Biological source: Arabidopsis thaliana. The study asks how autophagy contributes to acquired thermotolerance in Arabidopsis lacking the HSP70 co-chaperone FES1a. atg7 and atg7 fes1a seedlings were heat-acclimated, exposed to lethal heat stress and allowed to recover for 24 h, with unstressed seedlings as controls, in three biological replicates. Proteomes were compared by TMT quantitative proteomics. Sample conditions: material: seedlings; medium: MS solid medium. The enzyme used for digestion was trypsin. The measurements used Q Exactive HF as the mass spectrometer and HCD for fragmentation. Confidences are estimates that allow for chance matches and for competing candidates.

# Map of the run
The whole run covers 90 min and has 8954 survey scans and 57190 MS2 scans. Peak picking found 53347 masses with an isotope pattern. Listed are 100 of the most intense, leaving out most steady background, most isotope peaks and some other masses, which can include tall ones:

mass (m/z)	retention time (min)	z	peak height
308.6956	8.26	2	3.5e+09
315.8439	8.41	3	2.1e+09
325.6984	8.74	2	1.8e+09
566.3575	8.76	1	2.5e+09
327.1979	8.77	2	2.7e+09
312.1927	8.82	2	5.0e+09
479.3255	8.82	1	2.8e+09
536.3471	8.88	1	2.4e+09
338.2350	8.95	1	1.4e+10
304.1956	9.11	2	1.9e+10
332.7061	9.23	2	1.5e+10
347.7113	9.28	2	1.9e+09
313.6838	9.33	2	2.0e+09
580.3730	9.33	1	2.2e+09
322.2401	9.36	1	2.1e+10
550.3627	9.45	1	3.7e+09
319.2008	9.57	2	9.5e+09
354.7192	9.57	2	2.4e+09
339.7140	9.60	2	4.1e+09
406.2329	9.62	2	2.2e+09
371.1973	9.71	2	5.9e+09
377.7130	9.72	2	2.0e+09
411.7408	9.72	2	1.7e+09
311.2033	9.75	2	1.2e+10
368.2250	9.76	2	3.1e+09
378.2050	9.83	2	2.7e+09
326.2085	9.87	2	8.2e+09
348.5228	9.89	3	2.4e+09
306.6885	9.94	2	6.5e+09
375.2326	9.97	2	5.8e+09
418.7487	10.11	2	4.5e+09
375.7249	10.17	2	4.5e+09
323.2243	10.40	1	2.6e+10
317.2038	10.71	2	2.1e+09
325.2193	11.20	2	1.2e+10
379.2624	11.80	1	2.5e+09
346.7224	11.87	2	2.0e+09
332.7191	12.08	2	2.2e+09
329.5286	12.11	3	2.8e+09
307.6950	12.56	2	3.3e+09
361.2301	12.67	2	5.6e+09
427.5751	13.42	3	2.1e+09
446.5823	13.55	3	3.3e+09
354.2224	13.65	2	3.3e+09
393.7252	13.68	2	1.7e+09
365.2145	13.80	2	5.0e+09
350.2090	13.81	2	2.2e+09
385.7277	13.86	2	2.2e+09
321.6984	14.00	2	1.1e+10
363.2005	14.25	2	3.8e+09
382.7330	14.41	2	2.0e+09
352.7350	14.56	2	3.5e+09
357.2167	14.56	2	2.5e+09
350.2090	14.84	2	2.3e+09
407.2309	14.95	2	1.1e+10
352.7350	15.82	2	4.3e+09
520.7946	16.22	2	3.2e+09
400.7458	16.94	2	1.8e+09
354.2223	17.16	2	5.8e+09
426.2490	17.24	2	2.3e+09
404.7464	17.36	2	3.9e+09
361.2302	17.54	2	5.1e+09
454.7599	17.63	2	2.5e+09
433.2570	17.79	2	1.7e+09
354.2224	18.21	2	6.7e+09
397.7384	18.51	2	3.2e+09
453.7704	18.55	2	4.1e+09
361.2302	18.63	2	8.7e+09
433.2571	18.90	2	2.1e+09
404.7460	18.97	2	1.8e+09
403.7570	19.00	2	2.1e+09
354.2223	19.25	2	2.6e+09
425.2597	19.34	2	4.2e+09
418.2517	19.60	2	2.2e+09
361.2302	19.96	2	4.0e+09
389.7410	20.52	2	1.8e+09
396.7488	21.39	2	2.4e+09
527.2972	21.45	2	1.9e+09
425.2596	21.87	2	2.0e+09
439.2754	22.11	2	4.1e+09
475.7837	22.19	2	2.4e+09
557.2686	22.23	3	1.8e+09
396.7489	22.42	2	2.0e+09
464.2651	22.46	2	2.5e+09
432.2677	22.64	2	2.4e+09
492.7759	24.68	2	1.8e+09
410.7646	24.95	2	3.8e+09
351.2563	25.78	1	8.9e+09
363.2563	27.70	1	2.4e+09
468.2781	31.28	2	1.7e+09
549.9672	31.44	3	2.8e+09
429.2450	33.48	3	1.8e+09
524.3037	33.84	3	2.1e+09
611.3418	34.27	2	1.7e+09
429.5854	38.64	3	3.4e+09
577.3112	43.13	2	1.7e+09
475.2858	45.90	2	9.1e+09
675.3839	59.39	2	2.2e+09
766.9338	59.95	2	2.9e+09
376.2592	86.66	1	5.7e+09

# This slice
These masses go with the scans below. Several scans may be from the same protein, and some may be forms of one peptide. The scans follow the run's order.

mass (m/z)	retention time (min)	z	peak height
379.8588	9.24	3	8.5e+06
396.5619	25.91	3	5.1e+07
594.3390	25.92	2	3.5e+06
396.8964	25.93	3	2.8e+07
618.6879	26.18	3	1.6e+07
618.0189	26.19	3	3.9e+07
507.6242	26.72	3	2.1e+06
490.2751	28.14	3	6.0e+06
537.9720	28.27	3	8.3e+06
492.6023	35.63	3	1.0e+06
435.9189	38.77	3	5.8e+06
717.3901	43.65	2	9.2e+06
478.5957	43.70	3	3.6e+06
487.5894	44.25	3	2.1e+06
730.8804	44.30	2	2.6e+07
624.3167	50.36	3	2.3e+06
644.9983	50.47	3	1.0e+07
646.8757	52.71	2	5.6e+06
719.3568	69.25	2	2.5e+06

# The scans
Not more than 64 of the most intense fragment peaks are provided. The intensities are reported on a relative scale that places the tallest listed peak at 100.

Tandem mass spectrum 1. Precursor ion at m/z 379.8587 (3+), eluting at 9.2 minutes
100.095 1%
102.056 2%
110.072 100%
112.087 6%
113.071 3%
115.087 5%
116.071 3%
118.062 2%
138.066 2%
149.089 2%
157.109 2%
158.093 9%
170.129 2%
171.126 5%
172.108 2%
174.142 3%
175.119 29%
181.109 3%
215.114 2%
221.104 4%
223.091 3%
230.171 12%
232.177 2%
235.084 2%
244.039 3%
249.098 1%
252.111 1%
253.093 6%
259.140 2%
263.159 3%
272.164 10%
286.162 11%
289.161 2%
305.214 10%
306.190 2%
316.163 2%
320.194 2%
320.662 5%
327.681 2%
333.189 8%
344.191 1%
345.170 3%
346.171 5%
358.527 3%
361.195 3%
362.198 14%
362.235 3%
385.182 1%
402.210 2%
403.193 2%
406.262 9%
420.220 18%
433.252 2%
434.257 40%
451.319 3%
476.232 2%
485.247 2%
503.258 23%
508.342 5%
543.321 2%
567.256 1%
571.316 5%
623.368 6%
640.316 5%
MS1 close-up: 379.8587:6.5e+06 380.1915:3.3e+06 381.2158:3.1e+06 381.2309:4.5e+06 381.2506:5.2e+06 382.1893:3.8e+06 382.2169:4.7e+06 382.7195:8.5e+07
Fragment assignments: y1 at 175.12, y3 at 333.19, y4 at 420.22, y5 at 567.26, b1 at 434.26, b2 at 571.32, b2++ at 286.16, b4++ at 403.19, y1-H2O at 157.11, y1-NH3 at 158.09, y2-NH3 at 259.14, y3-NH3 at 316.16, y4-H2O at 402.21, y5-CH4SO at 503.26, y6-CH4SO at 640.32, a1 at 406.26, a2 at 543.32, parent-CH4SO+++ at 358.53, E immonium at 102.06, H immonium at 110.07, R-NH3 immonium at 112.09, tag ion at 305.21
Peptide matches:
- [TMTpro]-EHM[Oxidation]SGTR (prob. 98%)
From: Probable LRR receptor-like serine/threonine-protein kinase At1g51820 (At1g51820, C0LGG3)

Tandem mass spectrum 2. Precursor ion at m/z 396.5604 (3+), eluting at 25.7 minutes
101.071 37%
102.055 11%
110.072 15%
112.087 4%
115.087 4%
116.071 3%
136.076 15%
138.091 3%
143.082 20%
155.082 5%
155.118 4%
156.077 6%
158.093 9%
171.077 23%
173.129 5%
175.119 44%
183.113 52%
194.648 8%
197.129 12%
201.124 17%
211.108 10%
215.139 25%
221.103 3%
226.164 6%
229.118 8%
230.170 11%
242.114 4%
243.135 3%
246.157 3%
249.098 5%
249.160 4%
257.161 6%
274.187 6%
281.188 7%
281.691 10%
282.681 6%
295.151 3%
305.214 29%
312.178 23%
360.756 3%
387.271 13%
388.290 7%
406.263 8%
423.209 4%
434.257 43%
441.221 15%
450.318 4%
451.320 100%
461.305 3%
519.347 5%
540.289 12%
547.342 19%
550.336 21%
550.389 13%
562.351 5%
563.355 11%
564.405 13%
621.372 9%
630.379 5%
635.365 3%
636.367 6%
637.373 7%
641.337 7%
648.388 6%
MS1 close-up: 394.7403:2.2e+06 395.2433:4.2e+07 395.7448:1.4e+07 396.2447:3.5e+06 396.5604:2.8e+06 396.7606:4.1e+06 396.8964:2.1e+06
Fragment assignments: y1 at 175.12, y2 at 312.18, y3 at 441.22, y4 at 540.29, y5 at 641.34, b1 at 434.26, b2 at 547.34, b3 at 648.39, y1-NH3 at 158.09, y2-NH3 at 295.15, y3-H2O at 423.21, b3-H2O at 630.38, a1 at 406.26, a2 at 519.35, E immonium at 102.06, H immonium at 110.07, R-NH3 immonium at 112.09, tag ion at 305.21
Peptide matches:
- [TMTpro]-ELTVEHR (prob. 99%)
From: Solanesyl diphosphate synthase 2, chloroplastic (SPS2, Q76FS5)

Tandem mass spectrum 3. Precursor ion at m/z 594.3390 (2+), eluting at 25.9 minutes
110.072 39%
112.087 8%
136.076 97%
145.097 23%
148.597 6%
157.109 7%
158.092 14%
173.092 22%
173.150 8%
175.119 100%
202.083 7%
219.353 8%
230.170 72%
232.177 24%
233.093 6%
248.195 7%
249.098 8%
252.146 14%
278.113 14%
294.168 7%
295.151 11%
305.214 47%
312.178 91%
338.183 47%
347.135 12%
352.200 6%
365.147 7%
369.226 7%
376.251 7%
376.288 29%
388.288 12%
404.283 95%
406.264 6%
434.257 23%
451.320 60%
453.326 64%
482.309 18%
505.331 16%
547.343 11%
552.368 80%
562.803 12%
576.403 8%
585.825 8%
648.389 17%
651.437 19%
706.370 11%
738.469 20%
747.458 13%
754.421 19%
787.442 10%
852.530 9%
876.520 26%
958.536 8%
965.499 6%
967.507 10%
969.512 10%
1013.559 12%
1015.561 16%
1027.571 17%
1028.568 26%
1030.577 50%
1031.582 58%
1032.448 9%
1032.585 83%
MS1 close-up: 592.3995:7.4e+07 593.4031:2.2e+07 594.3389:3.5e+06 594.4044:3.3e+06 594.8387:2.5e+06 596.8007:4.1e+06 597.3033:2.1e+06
Same neutral mass as scan 2, at another charge and at about the same time. Recurring here: that scan's b1, b2, b3, y1 and y2.
Fragment assignments: y1 at 175.12, y2 at 312.18, y6 at 754.42, b1 at 434.26, b2 at 547.34, b3 at 648.39, b4 at 747.46, b6 at 1013.56, y1-H2O at 157.11, y1-NH3 at 158.09, y2-H2O at 294.17, y2-NH3 at 295.15, a1 at 406.26, parent-NH3++ at 585.83, H immonium at 110.07, R-NH3 immonium at 112.09, tag ion at 305.21
Peptide matches:
- [TMTpro]-ELTVEHR (prob. 99%)
From: Solanesyl diphosphate synthase 2, chloroplastic (SPS2, Q76FS5)

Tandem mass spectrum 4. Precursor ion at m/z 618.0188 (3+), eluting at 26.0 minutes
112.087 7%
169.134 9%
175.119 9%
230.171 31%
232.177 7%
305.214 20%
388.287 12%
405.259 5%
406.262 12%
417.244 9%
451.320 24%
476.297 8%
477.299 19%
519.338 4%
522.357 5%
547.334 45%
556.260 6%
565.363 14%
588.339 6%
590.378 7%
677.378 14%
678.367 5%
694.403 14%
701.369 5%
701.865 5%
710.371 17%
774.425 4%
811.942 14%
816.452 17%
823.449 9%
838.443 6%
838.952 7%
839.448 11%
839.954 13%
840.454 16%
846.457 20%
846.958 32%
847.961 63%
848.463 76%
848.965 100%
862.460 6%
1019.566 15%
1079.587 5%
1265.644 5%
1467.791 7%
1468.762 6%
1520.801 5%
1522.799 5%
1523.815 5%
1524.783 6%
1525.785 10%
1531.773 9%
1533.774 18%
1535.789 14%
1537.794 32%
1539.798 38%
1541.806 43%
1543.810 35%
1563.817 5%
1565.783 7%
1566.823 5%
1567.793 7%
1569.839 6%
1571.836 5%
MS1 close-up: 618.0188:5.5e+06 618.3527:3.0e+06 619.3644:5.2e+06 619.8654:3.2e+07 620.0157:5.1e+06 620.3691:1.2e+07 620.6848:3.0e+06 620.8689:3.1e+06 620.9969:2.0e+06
Fragment assignments: y1 at 451.32, y2 at 565.36, y3 at 694.40, y4 at 823.45, y6 at 1019.57, y7++ at 588.34, b1 at 406.26, b2 at 477.30, b4 at 677.38, b5++ at 417.24, b10++ at 701.37, b5-NH3 at 816.45, R-NH3 immonium at 112.09, tag ion at 305.21, b10++ isotope at 701.87
Peptide matches:
- [TMTpro]-TAAERPVEENK[TMTpro] (prob. 99%)
From: Histone H2B.1 (At1g07790, Q9LQQ4)

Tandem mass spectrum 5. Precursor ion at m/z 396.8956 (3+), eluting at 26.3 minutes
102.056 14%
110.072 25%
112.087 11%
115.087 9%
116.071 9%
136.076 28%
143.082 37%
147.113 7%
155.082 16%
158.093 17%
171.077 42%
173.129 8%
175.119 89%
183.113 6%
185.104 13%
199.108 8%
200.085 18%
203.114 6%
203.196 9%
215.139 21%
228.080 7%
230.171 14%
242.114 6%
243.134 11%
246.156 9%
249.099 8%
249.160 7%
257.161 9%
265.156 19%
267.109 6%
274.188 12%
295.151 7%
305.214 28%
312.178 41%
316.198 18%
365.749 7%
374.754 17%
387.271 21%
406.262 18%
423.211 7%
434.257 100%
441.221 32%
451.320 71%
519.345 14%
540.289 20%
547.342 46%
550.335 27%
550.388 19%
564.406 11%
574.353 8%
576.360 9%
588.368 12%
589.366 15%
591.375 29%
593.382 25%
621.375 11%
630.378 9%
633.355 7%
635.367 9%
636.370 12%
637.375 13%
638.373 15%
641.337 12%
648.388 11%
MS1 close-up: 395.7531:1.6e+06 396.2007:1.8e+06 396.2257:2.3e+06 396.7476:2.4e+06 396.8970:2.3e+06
Fragment assignments: y1 at 175.12, y2 at 312.18, y3 at 441.22, y4 at 540.29, y5 at 641.34, b1 at 434.26, b2 at 547.34, b3 at 648.39, y1-NH3 at 158.09, y2-NH3 at 295.15, y3-H2O at 423.21, b3-H2O at 630.38, a1 at 406.26, a2 at 519.35, E immonium at 102.06, H immonium at 110.07, R-NH3 immonium at 112.09, tag ion at 305.21
Peptide matches:
- [TMTpro]-ELTVEHR with an M+1 precursor (prob. 99%)
From: Solanesyl diphosphate synthase 2, chloroplastic (SPS2, Q76FS5)

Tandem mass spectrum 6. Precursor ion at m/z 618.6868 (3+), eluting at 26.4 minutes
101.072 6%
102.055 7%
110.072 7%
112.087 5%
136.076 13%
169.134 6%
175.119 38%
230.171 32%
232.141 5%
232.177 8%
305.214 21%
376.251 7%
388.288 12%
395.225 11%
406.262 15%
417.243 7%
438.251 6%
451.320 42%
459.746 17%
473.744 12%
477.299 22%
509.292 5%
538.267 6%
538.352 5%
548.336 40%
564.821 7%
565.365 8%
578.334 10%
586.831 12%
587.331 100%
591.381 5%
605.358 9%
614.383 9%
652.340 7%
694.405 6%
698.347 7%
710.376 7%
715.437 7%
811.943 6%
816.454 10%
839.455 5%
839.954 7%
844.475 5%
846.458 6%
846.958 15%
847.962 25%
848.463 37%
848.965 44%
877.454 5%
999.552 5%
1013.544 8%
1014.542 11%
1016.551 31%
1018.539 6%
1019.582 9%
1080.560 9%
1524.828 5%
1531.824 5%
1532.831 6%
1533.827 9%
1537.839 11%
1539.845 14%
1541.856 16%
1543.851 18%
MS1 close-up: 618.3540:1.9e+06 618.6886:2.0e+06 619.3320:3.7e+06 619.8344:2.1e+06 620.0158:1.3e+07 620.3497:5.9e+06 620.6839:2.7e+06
Fragment assignments: y1 at 451.32, y2 at 565.37, y3 at 694.41, b1 at 406.26, b2 at 477.30, b3 at 548.34, b5++ at 417.24, b5-NH3 at 816.45, E immonium at 102.06, R-NH3 immonium at 112.09, tag ion at 305.21
Peptide matches:
- [TMTpro]-TAAERPVEENK[TMTpro] with an M+2 precursor (prob. 99%)
From: Histone H2B.1 (At1g07790, Q9LQQ4)

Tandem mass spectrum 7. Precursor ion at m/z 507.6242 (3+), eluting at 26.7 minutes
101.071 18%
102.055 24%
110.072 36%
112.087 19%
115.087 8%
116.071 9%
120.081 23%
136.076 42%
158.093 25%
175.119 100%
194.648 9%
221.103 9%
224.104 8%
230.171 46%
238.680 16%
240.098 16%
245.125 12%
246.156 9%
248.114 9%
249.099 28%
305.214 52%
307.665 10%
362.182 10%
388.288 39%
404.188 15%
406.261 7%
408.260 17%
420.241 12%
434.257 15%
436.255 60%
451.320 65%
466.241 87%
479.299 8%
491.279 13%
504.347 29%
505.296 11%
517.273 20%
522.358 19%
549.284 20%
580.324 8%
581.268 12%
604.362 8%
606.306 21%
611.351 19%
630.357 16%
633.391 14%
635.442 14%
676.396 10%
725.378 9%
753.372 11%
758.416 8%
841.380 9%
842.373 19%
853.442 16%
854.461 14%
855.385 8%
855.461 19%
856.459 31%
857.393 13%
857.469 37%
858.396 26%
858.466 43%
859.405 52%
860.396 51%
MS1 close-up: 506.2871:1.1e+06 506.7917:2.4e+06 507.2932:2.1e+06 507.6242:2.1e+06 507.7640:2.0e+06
Fragment assignments: nothing assigned
Peptide matches: no peptide assigned

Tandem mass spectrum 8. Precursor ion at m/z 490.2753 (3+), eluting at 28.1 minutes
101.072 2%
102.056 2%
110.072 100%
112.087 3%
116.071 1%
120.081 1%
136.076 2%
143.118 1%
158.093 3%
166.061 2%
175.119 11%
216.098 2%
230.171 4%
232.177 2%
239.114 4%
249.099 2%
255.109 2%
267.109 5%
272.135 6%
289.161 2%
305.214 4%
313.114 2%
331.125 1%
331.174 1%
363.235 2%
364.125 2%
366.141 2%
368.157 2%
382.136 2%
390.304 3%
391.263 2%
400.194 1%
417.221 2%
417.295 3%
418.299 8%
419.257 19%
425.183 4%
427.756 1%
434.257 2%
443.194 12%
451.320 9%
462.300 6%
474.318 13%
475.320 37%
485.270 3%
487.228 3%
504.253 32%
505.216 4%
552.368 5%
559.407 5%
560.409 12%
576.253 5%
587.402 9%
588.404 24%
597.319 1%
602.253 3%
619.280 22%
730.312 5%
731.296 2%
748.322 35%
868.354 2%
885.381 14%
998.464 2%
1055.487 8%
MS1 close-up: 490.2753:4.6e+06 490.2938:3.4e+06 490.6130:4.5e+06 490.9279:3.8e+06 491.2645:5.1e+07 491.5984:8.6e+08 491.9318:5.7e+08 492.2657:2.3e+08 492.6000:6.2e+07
Fragment assignments: y1 at 451.32, y2 at 552.37, b3 at 368.16, b4 at 505.22, b5 at 576.25, a1 at 116.07, E immonium at 102.06, H immonium at 110.07, tag ion at 305.21
Peptide matches:
- [Acetyl]-TSHHAIEVTK[TMTpro] (prob. 98%)
From: At1g44770 (At1g44770, Q84WK2)

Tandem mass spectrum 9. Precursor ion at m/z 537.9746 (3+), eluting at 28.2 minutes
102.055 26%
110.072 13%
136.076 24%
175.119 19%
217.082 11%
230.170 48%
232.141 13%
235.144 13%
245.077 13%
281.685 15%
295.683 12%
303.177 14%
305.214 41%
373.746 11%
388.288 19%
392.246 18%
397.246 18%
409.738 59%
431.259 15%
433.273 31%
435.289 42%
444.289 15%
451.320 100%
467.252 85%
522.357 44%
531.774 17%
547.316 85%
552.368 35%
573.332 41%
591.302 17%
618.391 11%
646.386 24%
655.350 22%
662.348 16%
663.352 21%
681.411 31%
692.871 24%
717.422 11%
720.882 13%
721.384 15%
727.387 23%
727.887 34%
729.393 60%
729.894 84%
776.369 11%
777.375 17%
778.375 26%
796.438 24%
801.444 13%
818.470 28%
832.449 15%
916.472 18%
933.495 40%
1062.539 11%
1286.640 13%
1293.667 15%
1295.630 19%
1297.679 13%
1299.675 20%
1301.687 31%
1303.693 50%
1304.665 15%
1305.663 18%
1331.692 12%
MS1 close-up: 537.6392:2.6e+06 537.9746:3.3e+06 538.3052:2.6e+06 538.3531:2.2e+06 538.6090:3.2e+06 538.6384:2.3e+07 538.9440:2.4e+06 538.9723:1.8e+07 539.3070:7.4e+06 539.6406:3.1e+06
Fragment assignments: y1 at 451.32, y2 at 522.36, b1 at 433.27, b2 at 547.32, b3 at 646.39, b4 at 717.42, b5 at 832.45, a3 at 618.39, E immonium at 102.06, tag ion at 305.21
Peptide matches:
- [TMTpro]-QNVADEQAK[TMTpro] with an M+1 precursor (prob. 99%)
From: Transducin/WD40 repeat-like superfamily protein (TWD40-1, F4J0P2)

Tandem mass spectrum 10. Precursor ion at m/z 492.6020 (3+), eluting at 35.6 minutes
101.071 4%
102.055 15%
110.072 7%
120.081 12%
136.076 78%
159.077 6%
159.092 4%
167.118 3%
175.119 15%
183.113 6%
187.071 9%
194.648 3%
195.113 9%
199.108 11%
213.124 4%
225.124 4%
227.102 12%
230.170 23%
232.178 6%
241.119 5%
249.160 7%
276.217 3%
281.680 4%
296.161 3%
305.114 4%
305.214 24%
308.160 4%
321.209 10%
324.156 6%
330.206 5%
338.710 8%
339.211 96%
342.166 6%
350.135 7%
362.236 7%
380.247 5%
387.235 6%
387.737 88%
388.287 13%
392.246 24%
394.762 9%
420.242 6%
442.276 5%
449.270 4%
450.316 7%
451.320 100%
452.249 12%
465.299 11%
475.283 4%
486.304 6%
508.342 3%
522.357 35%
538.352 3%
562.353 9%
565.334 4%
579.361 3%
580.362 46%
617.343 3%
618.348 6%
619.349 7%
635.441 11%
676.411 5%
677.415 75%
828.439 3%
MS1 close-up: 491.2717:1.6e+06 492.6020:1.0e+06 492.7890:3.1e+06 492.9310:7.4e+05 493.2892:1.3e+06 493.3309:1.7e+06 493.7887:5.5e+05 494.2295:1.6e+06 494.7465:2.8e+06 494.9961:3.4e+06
Fragment assignments: y1 at 451.32, y2 at 538.35, b1 at 452.25, b2 at 565.33, E immonium at 102.06, tag ion at 305.21
Peptide matches:
- [TMTpro]-M[Oxidation]LEEDSK[TMTpro] (prob. 90%)
From: Sugar transporter ERD6-like 11 (At3g05165, Q94AF9) (or a close relative)

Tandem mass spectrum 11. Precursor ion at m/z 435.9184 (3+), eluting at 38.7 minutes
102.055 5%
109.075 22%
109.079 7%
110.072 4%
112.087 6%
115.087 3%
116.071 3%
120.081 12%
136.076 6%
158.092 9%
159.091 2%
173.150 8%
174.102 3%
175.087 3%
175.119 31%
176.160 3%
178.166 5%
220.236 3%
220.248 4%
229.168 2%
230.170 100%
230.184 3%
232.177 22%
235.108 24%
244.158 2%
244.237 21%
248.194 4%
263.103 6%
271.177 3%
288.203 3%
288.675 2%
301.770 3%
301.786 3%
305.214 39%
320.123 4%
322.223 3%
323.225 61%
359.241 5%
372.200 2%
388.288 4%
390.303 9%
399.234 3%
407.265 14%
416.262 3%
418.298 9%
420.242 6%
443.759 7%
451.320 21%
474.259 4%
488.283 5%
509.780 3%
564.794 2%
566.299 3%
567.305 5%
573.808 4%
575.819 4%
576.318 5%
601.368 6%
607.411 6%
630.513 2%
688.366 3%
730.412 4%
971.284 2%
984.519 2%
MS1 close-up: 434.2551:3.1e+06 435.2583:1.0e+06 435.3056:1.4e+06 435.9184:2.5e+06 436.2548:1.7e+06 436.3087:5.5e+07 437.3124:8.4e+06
Fragment assignments: y1 at 175.12, y2 at 288.20, y3 at 359.24, y4 at 488.28, y5 at 601.37, y6 at 730.41, y7++ at 443.76, b1 at 420.24, b2++ at 288.68, b5++ at 474.26, b6++ at 509.78, y1-NH3 at 158.09, y2-NH3 at 271.18, b3-NH3 at 688.37, E immonium at 102.06, R-NH3 immonium at 112.09, tag ion at 305.21
Peptide matches:
- [TMTpro]-DRELEALR (prob. 99%)
From: At1g44770 (At1g44770, Q84WK2)

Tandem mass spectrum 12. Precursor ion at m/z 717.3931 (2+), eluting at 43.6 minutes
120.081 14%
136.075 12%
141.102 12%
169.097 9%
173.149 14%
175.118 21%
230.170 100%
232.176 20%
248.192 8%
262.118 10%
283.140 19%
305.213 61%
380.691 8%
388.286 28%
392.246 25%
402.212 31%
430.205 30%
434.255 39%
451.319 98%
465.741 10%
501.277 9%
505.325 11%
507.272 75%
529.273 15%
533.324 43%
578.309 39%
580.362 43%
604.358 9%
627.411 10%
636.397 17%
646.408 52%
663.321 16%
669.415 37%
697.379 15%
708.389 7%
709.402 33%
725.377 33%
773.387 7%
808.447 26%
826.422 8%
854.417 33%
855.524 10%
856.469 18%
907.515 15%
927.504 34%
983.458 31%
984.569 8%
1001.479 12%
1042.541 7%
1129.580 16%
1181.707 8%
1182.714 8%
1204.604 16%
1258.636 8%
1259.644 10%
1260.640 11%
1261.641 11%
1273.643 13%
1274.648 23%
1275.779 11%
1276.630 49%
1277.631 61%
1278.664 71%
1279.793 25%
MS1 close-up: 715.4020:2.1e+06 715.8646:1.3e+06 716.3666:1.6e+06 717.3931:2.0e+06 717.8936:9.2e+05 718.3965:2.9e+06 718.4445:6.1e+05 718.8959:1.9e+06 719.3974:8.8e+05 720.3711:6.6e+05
Fragment assignments: y1 at 451.32, y2 at 580.36, y3 at 709.40, y4 at 856.47, y5 at 927.50, y6 at 1042.54, b1 at 392.25, b2 at 507.27, b3 at 578.31, b4 at 725.38, b5 at 854.42, b6 at 983.46, a4 at 697.38, a5 at 826.42, parent-H2O++ at 708.39, F immonium at 120.08, tag ion at 305.21
Peptide matches:
- [TMTpro]-SDAFEEK[TMTpro] (prob. 99%)
From: Phospho-2-dehydro-3-deoxyheptonate aldolase 1, chloroplastic (DHS1, P29976)

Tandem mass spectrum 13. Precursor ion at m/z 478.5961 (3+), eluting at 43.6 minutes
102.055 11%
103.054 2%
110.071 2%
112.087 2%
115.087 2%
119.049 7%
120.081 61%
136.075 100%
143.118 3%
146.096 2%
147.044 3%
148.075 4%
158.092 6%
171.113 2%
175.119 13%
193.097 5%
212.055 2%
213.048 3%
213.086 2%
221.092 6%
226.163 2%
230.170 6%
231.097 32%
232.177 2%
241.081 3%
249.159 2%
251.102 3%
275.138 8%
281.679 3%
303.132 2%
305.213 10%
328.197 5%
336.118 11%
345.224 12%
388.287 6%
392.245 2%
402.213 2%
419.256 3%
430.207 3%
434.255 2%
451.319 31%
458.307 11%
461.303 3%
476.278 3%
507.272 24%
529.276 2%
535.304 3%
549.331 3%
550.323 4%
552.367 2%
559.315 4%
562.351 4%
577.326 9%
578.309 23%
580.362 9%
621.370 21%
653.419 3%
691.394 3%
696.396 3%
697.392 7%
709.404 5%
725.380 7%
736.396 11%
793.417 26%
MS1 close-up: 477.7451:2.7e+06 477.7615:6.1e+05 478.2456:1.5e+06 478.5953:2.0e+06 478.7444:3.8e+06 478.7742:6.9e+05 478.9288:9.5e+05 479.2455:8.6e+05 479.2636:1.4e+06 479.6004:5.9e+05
Same neutral mass as scan 12, at another charge and at about the same time. Recurring here: that scan's b1, b2, b3, b4, y1, y2 and y3.
Fragment assignments: y1 at 451.32, y1++ at 226.16, y2 at 580.36, y3 at 709.40, b1 at 392.25, b2 at 507.27, b3 at 578.31, b4 at 725.38, y2-H2O at 562.35, y2-H2O++ at 281.68, y3-H2O at 691.39, E immonium at 102.06, F immonium at 120.08, tag ion at 305.21
Peptide matches:
- [TMTpro]-SDAFEEK[TMTpro] (prob. 98%)
From: Phospho-2-dehydro-3-deoxyheptonate aldolase 1, chloroplastic (DHS1, P29976)

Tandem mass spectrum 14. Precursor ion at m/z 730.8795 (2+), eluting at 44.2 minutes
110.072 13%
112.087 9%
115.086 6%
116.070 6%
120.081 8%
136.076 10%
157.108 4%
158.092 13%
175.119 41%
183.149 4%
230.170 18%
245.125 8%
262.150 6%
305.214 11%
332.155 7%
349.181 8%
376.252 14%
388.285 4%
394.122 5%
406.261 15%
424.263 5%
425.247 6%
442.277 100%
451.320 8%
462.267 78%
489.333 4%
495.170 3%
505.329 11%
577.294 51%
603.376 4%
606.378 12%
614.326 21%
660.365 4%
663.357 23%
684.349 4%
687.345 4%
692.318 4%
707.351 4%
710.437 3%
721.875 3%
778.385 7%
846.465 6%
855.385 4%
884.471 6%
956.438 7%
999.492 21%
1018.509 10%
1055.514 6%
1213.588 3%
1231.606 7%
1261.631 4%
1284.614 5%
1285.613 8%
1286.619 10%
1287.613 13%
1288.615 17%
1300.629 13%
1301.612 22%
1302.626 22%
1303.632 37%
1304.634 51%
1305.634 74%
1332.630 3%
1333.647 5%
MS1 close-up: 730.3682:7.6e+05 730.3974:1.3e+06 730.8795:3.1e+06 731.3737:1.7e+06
Fragment assignments: y1 at 175.12, y2 at 262.15, y3 at 349.18, y4 at 462.27, y5 at 577.29, y6 at 692.32, y7 at 855.39, y8 at 956.44, b1 at 406.26, b2 at 505.33, b3 at 606.38, b5 at 884.47, b6 at 999.49, y1-H2O at 157.11, y1-NH3 at 158.09, y2-NH3 at 245.13, y3-NH3 at 332.16, parent-H2O++ at 721.88, int YDD at 394.12, int TYDD at 495.17, R-NH3 immonium at 112.09, Y immonium at 136.08, tag ion at 305.21
Peptide matches:
- [TMTpro]-TVTYDDLSSR (prob. 99%)
From: Phospho-2-dehydro-3-deoxyheptonate aldolase 1, chloroplastic (DHS1, P29976)

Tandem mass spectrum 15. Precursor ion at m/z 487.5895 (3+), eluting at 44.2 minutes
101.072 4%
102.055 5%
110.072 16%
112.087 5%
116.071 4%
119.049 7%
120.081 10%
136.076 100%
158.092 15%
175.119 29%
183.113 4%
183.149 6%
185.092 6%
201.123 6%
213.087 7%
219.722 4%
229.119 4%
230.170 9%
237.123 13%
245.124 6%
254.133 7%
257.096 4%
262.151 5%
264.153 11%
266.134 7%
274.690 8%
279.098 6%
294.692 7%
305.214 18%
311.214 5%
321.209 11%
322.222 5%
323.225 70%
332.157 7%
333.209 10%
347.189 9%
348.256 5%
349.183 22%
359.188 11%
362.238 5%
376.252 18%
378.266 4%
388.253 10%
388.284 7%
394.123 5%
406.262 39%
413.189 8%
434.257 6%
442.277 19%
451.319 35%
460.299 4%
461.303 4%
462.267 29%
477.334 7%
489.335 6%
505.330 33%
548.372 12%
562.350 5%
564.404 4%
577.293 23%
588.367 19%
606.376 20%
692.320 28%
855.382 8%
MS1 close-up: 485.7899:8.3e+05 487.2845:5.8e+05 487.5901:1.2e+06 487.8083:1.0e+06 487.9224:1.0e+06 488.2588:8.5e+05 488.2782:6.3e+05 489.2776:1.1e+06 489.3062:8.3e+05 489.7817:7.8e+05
The same neutral mass as scan 14, at another charge and at about the same time. The peaks in common include scan 14's b3, y1, y2, y3, y4, y5, y6 and y7.
Fragment assignments: y1 at 175.12, y2 at 262.15, y3 at 349.18, y4 at 462.27, y5 at 577.29, y6 at 692.32, y7 at 855.38, b1 at 406.26, b2 at 505.33, b3 at 606.38, y1-NH3 at 158.09, y2-NH3 at 245.12, y3-NH3 at 332.16, b3-H2O at 588.37, a1 at 378.27, a2 at 477.33, int VT-H2O at 183.11, int VT at 201.12, int DL at 229.12, int YD at 279.10, int YDD at 394.12, R-NH3 immonium at 112.09, Y immonium at 136.08, tag ion at 305.21
Peptide matches:
- [TMTpro]-TVTYDDLSSR (prob. 99%)
From: Phospho-2-dehydro-3-deoxyheptonate aldolase 1, chloroplastic (DHS1, P29976)

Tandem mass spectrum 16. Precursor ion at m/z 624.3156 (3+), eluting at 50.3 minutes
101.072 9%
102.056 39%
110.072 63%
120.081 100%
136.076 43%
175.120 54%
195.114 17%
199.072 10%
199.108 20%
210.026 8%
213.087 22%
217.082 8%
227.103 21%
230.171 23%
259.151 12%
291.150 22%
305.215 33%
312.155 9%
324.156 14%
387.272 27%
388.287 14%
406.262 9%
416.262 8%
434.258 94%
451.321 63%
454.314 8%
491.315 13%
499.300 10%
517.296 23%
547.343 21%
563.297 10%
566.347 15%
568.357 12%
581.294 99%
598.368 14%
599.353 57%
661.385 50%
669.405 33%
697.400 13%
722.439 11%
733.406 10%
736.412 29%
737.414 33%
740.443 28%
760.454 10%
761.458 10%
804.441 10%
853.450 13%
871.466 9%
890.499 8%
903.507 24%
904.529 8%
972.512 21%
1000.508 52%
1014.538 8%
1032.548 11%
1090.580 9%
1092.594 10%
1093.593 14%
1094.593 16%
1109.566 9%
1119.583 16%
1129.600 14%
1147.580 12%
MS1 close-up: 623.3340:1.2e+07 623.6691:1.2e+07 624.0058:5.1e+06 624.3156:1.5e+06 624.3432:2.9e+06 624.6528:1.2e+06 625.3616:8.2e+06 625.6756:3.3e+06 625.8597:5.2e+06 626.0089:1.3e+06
Fragment assignments: y1 at 175.12, y3 at 416.26, y4 at 563.30, y6 at 733.41, y7 at 804.44, b1 at 434.26, b2 at 581.29, y4-CH4SO at 499.30, y5-CH4SO at 598.37, y6-CH4SO at 669.41, y7-CH4SO at 740.44, y8-CH4SO at 903.51, y9-CH4SO at 1032.55, y10-CH4SO at 1129.60, b2-CH4SO at 517.30, a1 at 406.26, int PPE at 324.16, Q immonium at 101.07, E immonium at 102.06, Y immonium at 136.08, tag ion at 305.22
Peptide matches:
- [TMTpro]-EM[Oxidation]PPEYAAVM[Oxidation]IQR (prob. 99%)
From: BAG family molecular chaperone regulator 7 (BAG7, Q9LVA0)
Another precursor seems to contribute: [TMTpro]-ELNVEQDHPDVLR (3+), giving y3 at 387.27, b2 at 547.34, y5 at 599.35, b3 at 661.39, y6 at 736.41, b4 at 760.45

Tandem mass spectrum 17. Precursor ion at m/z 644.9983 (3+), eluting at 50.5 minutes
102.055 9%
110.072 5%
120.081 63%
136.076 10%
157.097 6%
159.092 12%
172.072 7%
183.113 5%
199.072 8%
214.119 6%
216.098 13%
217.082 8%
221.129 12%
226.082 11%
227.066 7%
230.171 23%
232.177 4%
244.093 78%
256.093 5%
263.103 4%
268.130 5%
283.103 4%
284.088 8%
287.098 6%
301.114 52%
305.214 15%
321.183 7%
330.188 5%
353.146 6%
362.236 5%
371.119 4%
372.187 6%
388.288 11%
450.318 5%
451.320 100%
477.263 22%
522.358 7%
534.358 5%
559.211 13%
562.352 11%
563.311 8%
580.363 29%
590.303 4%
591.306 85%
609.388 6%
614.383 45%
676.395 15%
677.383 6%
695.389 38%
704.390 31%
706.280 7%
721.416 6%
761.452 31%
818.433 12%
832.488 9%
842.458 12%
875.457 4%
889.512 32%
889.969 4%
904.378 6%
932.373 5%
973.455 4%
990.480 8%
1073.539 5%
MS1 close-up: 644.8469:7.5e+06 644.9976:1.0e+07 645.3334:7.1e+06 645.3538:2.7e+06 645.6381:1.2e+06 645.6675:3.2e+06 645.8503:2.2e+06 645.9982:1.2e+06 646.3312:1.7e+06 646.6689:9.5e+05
Fragment assignments: y1 at 451.32, y2 at 580.36, y3 at 695.39, y4 at 842.46, b1 at 362.24, b2 at 477.26, b3 at 591.31, b4 at 704.39, b5 at 818.43, b6 at 875.46, b7 at 990.48, y2-H2O at 562.35, y3-H2O at 677.38, b7-NH3 at 973.46, a3 at 563.31, a4 at 676.40, int NG at 172.07, int DT-H2O at 199.07, int DT at 217.08, int FD at 263.10, int NGD at 287.10, E immonium at 102.06, F immonium at 120.08, tag ion at 305.21
Peptide matches:
- [TMTpro]-GDNINGDTFDEK[TMTpro] (prob. 99%)
From: Phospho-2-dehydro-3-deoxyheptonate aldolase 1, chloroplastic (DHS1, P29976)

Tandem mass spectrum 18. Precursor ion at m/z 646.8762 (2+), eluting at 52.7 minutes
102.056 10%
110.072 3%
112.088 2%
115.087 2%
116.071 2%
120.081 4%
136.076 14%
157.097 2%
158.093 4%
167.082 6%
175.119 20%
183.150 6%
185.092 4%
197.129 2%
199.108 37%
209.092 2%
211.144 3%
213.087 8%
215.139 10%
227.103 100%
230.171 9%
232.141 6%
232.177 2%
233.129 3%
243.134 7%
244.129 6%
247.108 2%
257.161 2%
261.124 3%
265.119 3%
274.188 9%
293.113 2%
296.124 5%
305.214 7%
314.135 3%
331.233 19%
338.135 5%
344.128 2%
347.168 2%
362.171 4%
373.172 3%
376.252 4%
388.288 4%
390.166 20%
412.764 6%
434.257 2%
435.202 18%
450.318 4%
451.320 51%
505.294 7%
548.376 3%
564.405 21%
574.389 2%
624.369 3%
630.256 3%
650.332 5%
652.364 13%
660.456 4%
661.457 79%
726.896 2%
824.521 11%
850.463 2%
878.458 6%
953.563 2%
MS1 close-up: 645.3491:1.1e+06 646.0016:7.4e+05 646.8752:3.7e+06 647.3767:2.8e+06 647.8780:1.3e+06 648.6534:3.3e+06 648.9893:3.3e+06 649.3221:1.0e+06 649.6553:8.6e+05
Fragment assignments: y1 at 451.32, y2 at 564.41, y3 at 661.46, y4 at 824.52, y4++ at 412.76, y5 at 953.56, b2 at 243.13, a2 at 215.14, int PEY at 390.17, E immonium at 102.06, Y immonium at 136.08, tag ion at 305.21
Peptide matches:
- LEPEYPLK[TMTpro] (prob. 99%)
From: BAG family molecular chaperone regulator 7 (BAG7, Q9LVA0)

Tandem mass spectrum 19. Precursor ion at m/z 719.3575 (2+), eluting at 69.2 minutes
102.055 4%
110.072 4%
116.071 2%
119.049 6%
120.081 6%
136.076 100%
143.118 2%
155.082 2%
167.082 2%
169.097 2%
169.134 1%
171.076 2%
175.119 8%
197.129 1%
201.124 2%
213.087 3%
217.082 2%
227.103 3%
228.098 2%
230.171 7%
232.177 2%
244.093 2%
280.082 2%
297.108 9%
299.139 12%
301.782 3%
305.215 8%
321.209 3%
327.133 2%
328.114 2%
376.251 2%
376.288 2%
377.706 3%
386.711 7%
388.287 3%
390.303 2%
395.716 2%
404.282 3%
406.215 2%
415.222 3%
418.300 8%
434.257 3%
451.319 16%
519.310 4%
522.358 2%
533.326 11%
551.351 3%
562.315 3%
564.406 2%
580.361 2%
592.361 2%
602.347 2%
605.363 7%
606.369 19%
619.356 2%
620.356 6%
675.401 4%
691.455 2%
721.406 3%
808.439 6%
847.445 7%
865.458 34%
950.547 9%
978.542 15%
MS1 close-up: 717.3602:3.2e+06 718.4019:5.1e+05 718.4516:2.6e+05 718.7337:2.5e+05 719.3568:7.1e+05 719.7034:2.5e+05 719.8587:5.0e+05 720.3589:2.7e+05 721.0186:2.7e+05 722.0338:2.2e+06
Fragment assignments: y2 at 297.11, b1 at 418.30, b2 at 533.33, b3 at 620.36, b4 at 721.41, b5 at 808.44, b6 at 865.46, b7 at 978.54, b3-H2O at 602.35, b6-H2O at 847.45, a1 at 390.30, a3 at 592.36, a7 at 950.55, int YY-CO at 299.14, int YY at 327.13, Y immonium at 136.08, tag ion at 305.22
Peptide matches:
- [TMTpro]-LDSTSGLYYD (prob. 99%)
From: Phospho-2-dehydro-3-deoxyheptonate aldolase 1, chloroplastic (DHS1, P29976)

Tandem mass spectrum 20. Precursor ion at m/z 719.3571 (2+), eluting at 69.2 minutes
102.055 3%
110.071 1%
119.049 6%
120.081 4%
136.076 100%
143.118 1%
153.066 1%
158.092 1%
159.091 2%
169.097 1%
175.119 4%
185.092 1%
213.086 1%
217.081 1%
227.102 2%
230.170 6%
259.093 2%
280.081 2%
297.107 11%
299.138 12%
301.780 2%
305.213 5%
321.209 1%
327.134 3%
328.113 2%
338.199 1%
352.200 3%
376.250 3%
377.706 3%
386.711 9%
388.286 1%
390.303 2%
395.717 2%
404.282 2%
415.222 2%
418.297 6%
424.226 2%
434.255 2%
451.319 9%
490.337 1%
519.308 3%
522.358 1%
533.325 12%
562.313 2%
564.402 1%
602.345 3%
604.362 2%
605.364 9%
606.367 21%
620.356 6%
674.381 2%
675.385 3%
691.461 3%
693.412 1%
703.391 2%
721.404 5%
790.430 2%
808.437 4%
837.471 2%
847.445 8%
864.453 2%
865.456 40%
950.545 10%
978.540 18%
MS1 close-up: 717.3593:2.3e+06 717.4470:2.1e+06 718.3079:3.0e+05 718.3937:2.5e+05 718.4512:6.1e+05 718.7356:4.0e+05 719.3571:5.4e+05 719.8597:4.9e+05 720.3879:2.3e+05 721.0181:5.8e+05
Same precursor as scan 19 and at about the same time. Shared peaks include that scan's b1, b2, b3, b4, b5, b6, b7 and y2.
Fragment assignments: y2 at 297.11, b1 at 418.30, b2 at 533.33, b3 at 620.36, b4 at 721.40, b5 at 808.44, b6 at 865.46, b7 at 978.54, b3-H2O at 602.35, b4-H2O at 703.39, b5-H2O at 790.43, b6-H2O at 847.45, a1 at 390.30, a4 at 693.41, a7 at 950.55, int YY-CO at 299.14, int YY at 327.13, Y immonium at 136.08, tag ion at 305.21
Peptide matches:
- [TMTpro]-LDSTSGLYYD (prob. 99%)
From: Phospho-2-dehydro-3-deoxyheptonate aldolase 1, chloroplastic (DHS1, P29976)

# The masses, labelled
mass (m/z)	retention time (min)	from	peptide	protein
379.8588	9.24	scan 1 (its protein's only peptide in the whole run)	[TMTpro]-EHM[Oxidation]SGTR	At1g51820 (rests on one peptide)
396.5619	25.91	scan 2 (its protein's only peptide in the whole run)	[TMTpro]-ELTVEHR	SPS2 (rests on one peptide)
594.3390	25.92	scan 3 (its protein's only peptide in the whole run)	[TMTpro]-ELTVEHR	SPS2 (rests on one peptide)
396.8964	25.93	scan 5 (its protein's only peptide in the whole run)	[TMTpro]-ELTVEHR with an M+1 precursor	SPS2 (rests on one peptide)
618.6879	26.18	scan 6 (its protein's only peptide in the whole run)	[TMTpro]-TAAERPVEENK[TMTpro] with an M+2 precursor	At1g07790 (rests on one peptide)
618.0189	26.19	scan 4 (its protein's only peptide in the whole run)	[TMTpro]-TAAERPVEENK[TMTpro]	At1g07790 (rests on one peptide)
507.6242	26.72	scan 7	unassigned	-
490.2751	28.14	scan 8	[Acetyl]-TSHHAIEVTK[TMTpro]	At1g44770 (Q84WK2)
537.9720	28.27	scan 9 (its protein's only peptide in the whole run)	[TMTpro]-QNVADEQAK[TMTpro] with an M+1 precursor	TWD40-1 (rests on one peptide)
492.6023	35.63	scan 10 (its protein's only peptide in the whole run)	[TMTpro]-M[Oxidation]LEEDSK[TMTpro]	At3g05165 (or a close relative) (rests on one peptide)
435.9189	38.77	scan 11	[TMTpro]-DRELEALR	At1g44770 (Q84WK2)
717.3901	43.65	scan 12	[TMTpro]-SDAFEEK[TMTpro]	DHS1
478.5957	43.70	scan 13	[TMTpro]-SDAFEEK[TMTpro]	DHS1
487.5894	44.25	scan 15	[TMTpro]-TVTYDDLSSR	DHS1
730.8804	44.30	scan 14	[TMTpro]-TVTYDDLSSR	DHS1
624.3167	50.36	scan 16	[TMTpro]-EM[Oxidation]PPEYAAVM[Oxidation]IQR	BAG7
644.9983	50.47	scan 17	[TMTpro]-GDNINGDTFDEK[TMTpro]	DHS1
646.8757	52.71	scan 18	LEPEYPLK[TMTpro]	BAG7
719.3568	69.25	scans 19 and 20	[TMTpro]-LDSTSGLYYD	DHS1

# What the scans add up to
- Scans 8 and 11: 2 peptides of At1g44770 (At1g44770, Q84WK2). These scans cover residues 2-11 and 49-56 of its 271 residues.
- Scans 12, 13, 14, 15, 17, 19 and 20: 4 peptides of Phospho-2-dehydro-3-deoxyheptonate aldolase 1, chloroplastic (DHS1, P29976). These scans cover residues 188-194, 204-215, 318-327 and 480-489 of its 525 residues.
- Scans 16 and 18: 2 peptides of BAG family molecular chaperone regulator 7 (BAG7, Q9LVA0). These scans cover residues 83-90 and 300-312 of its 446 residues.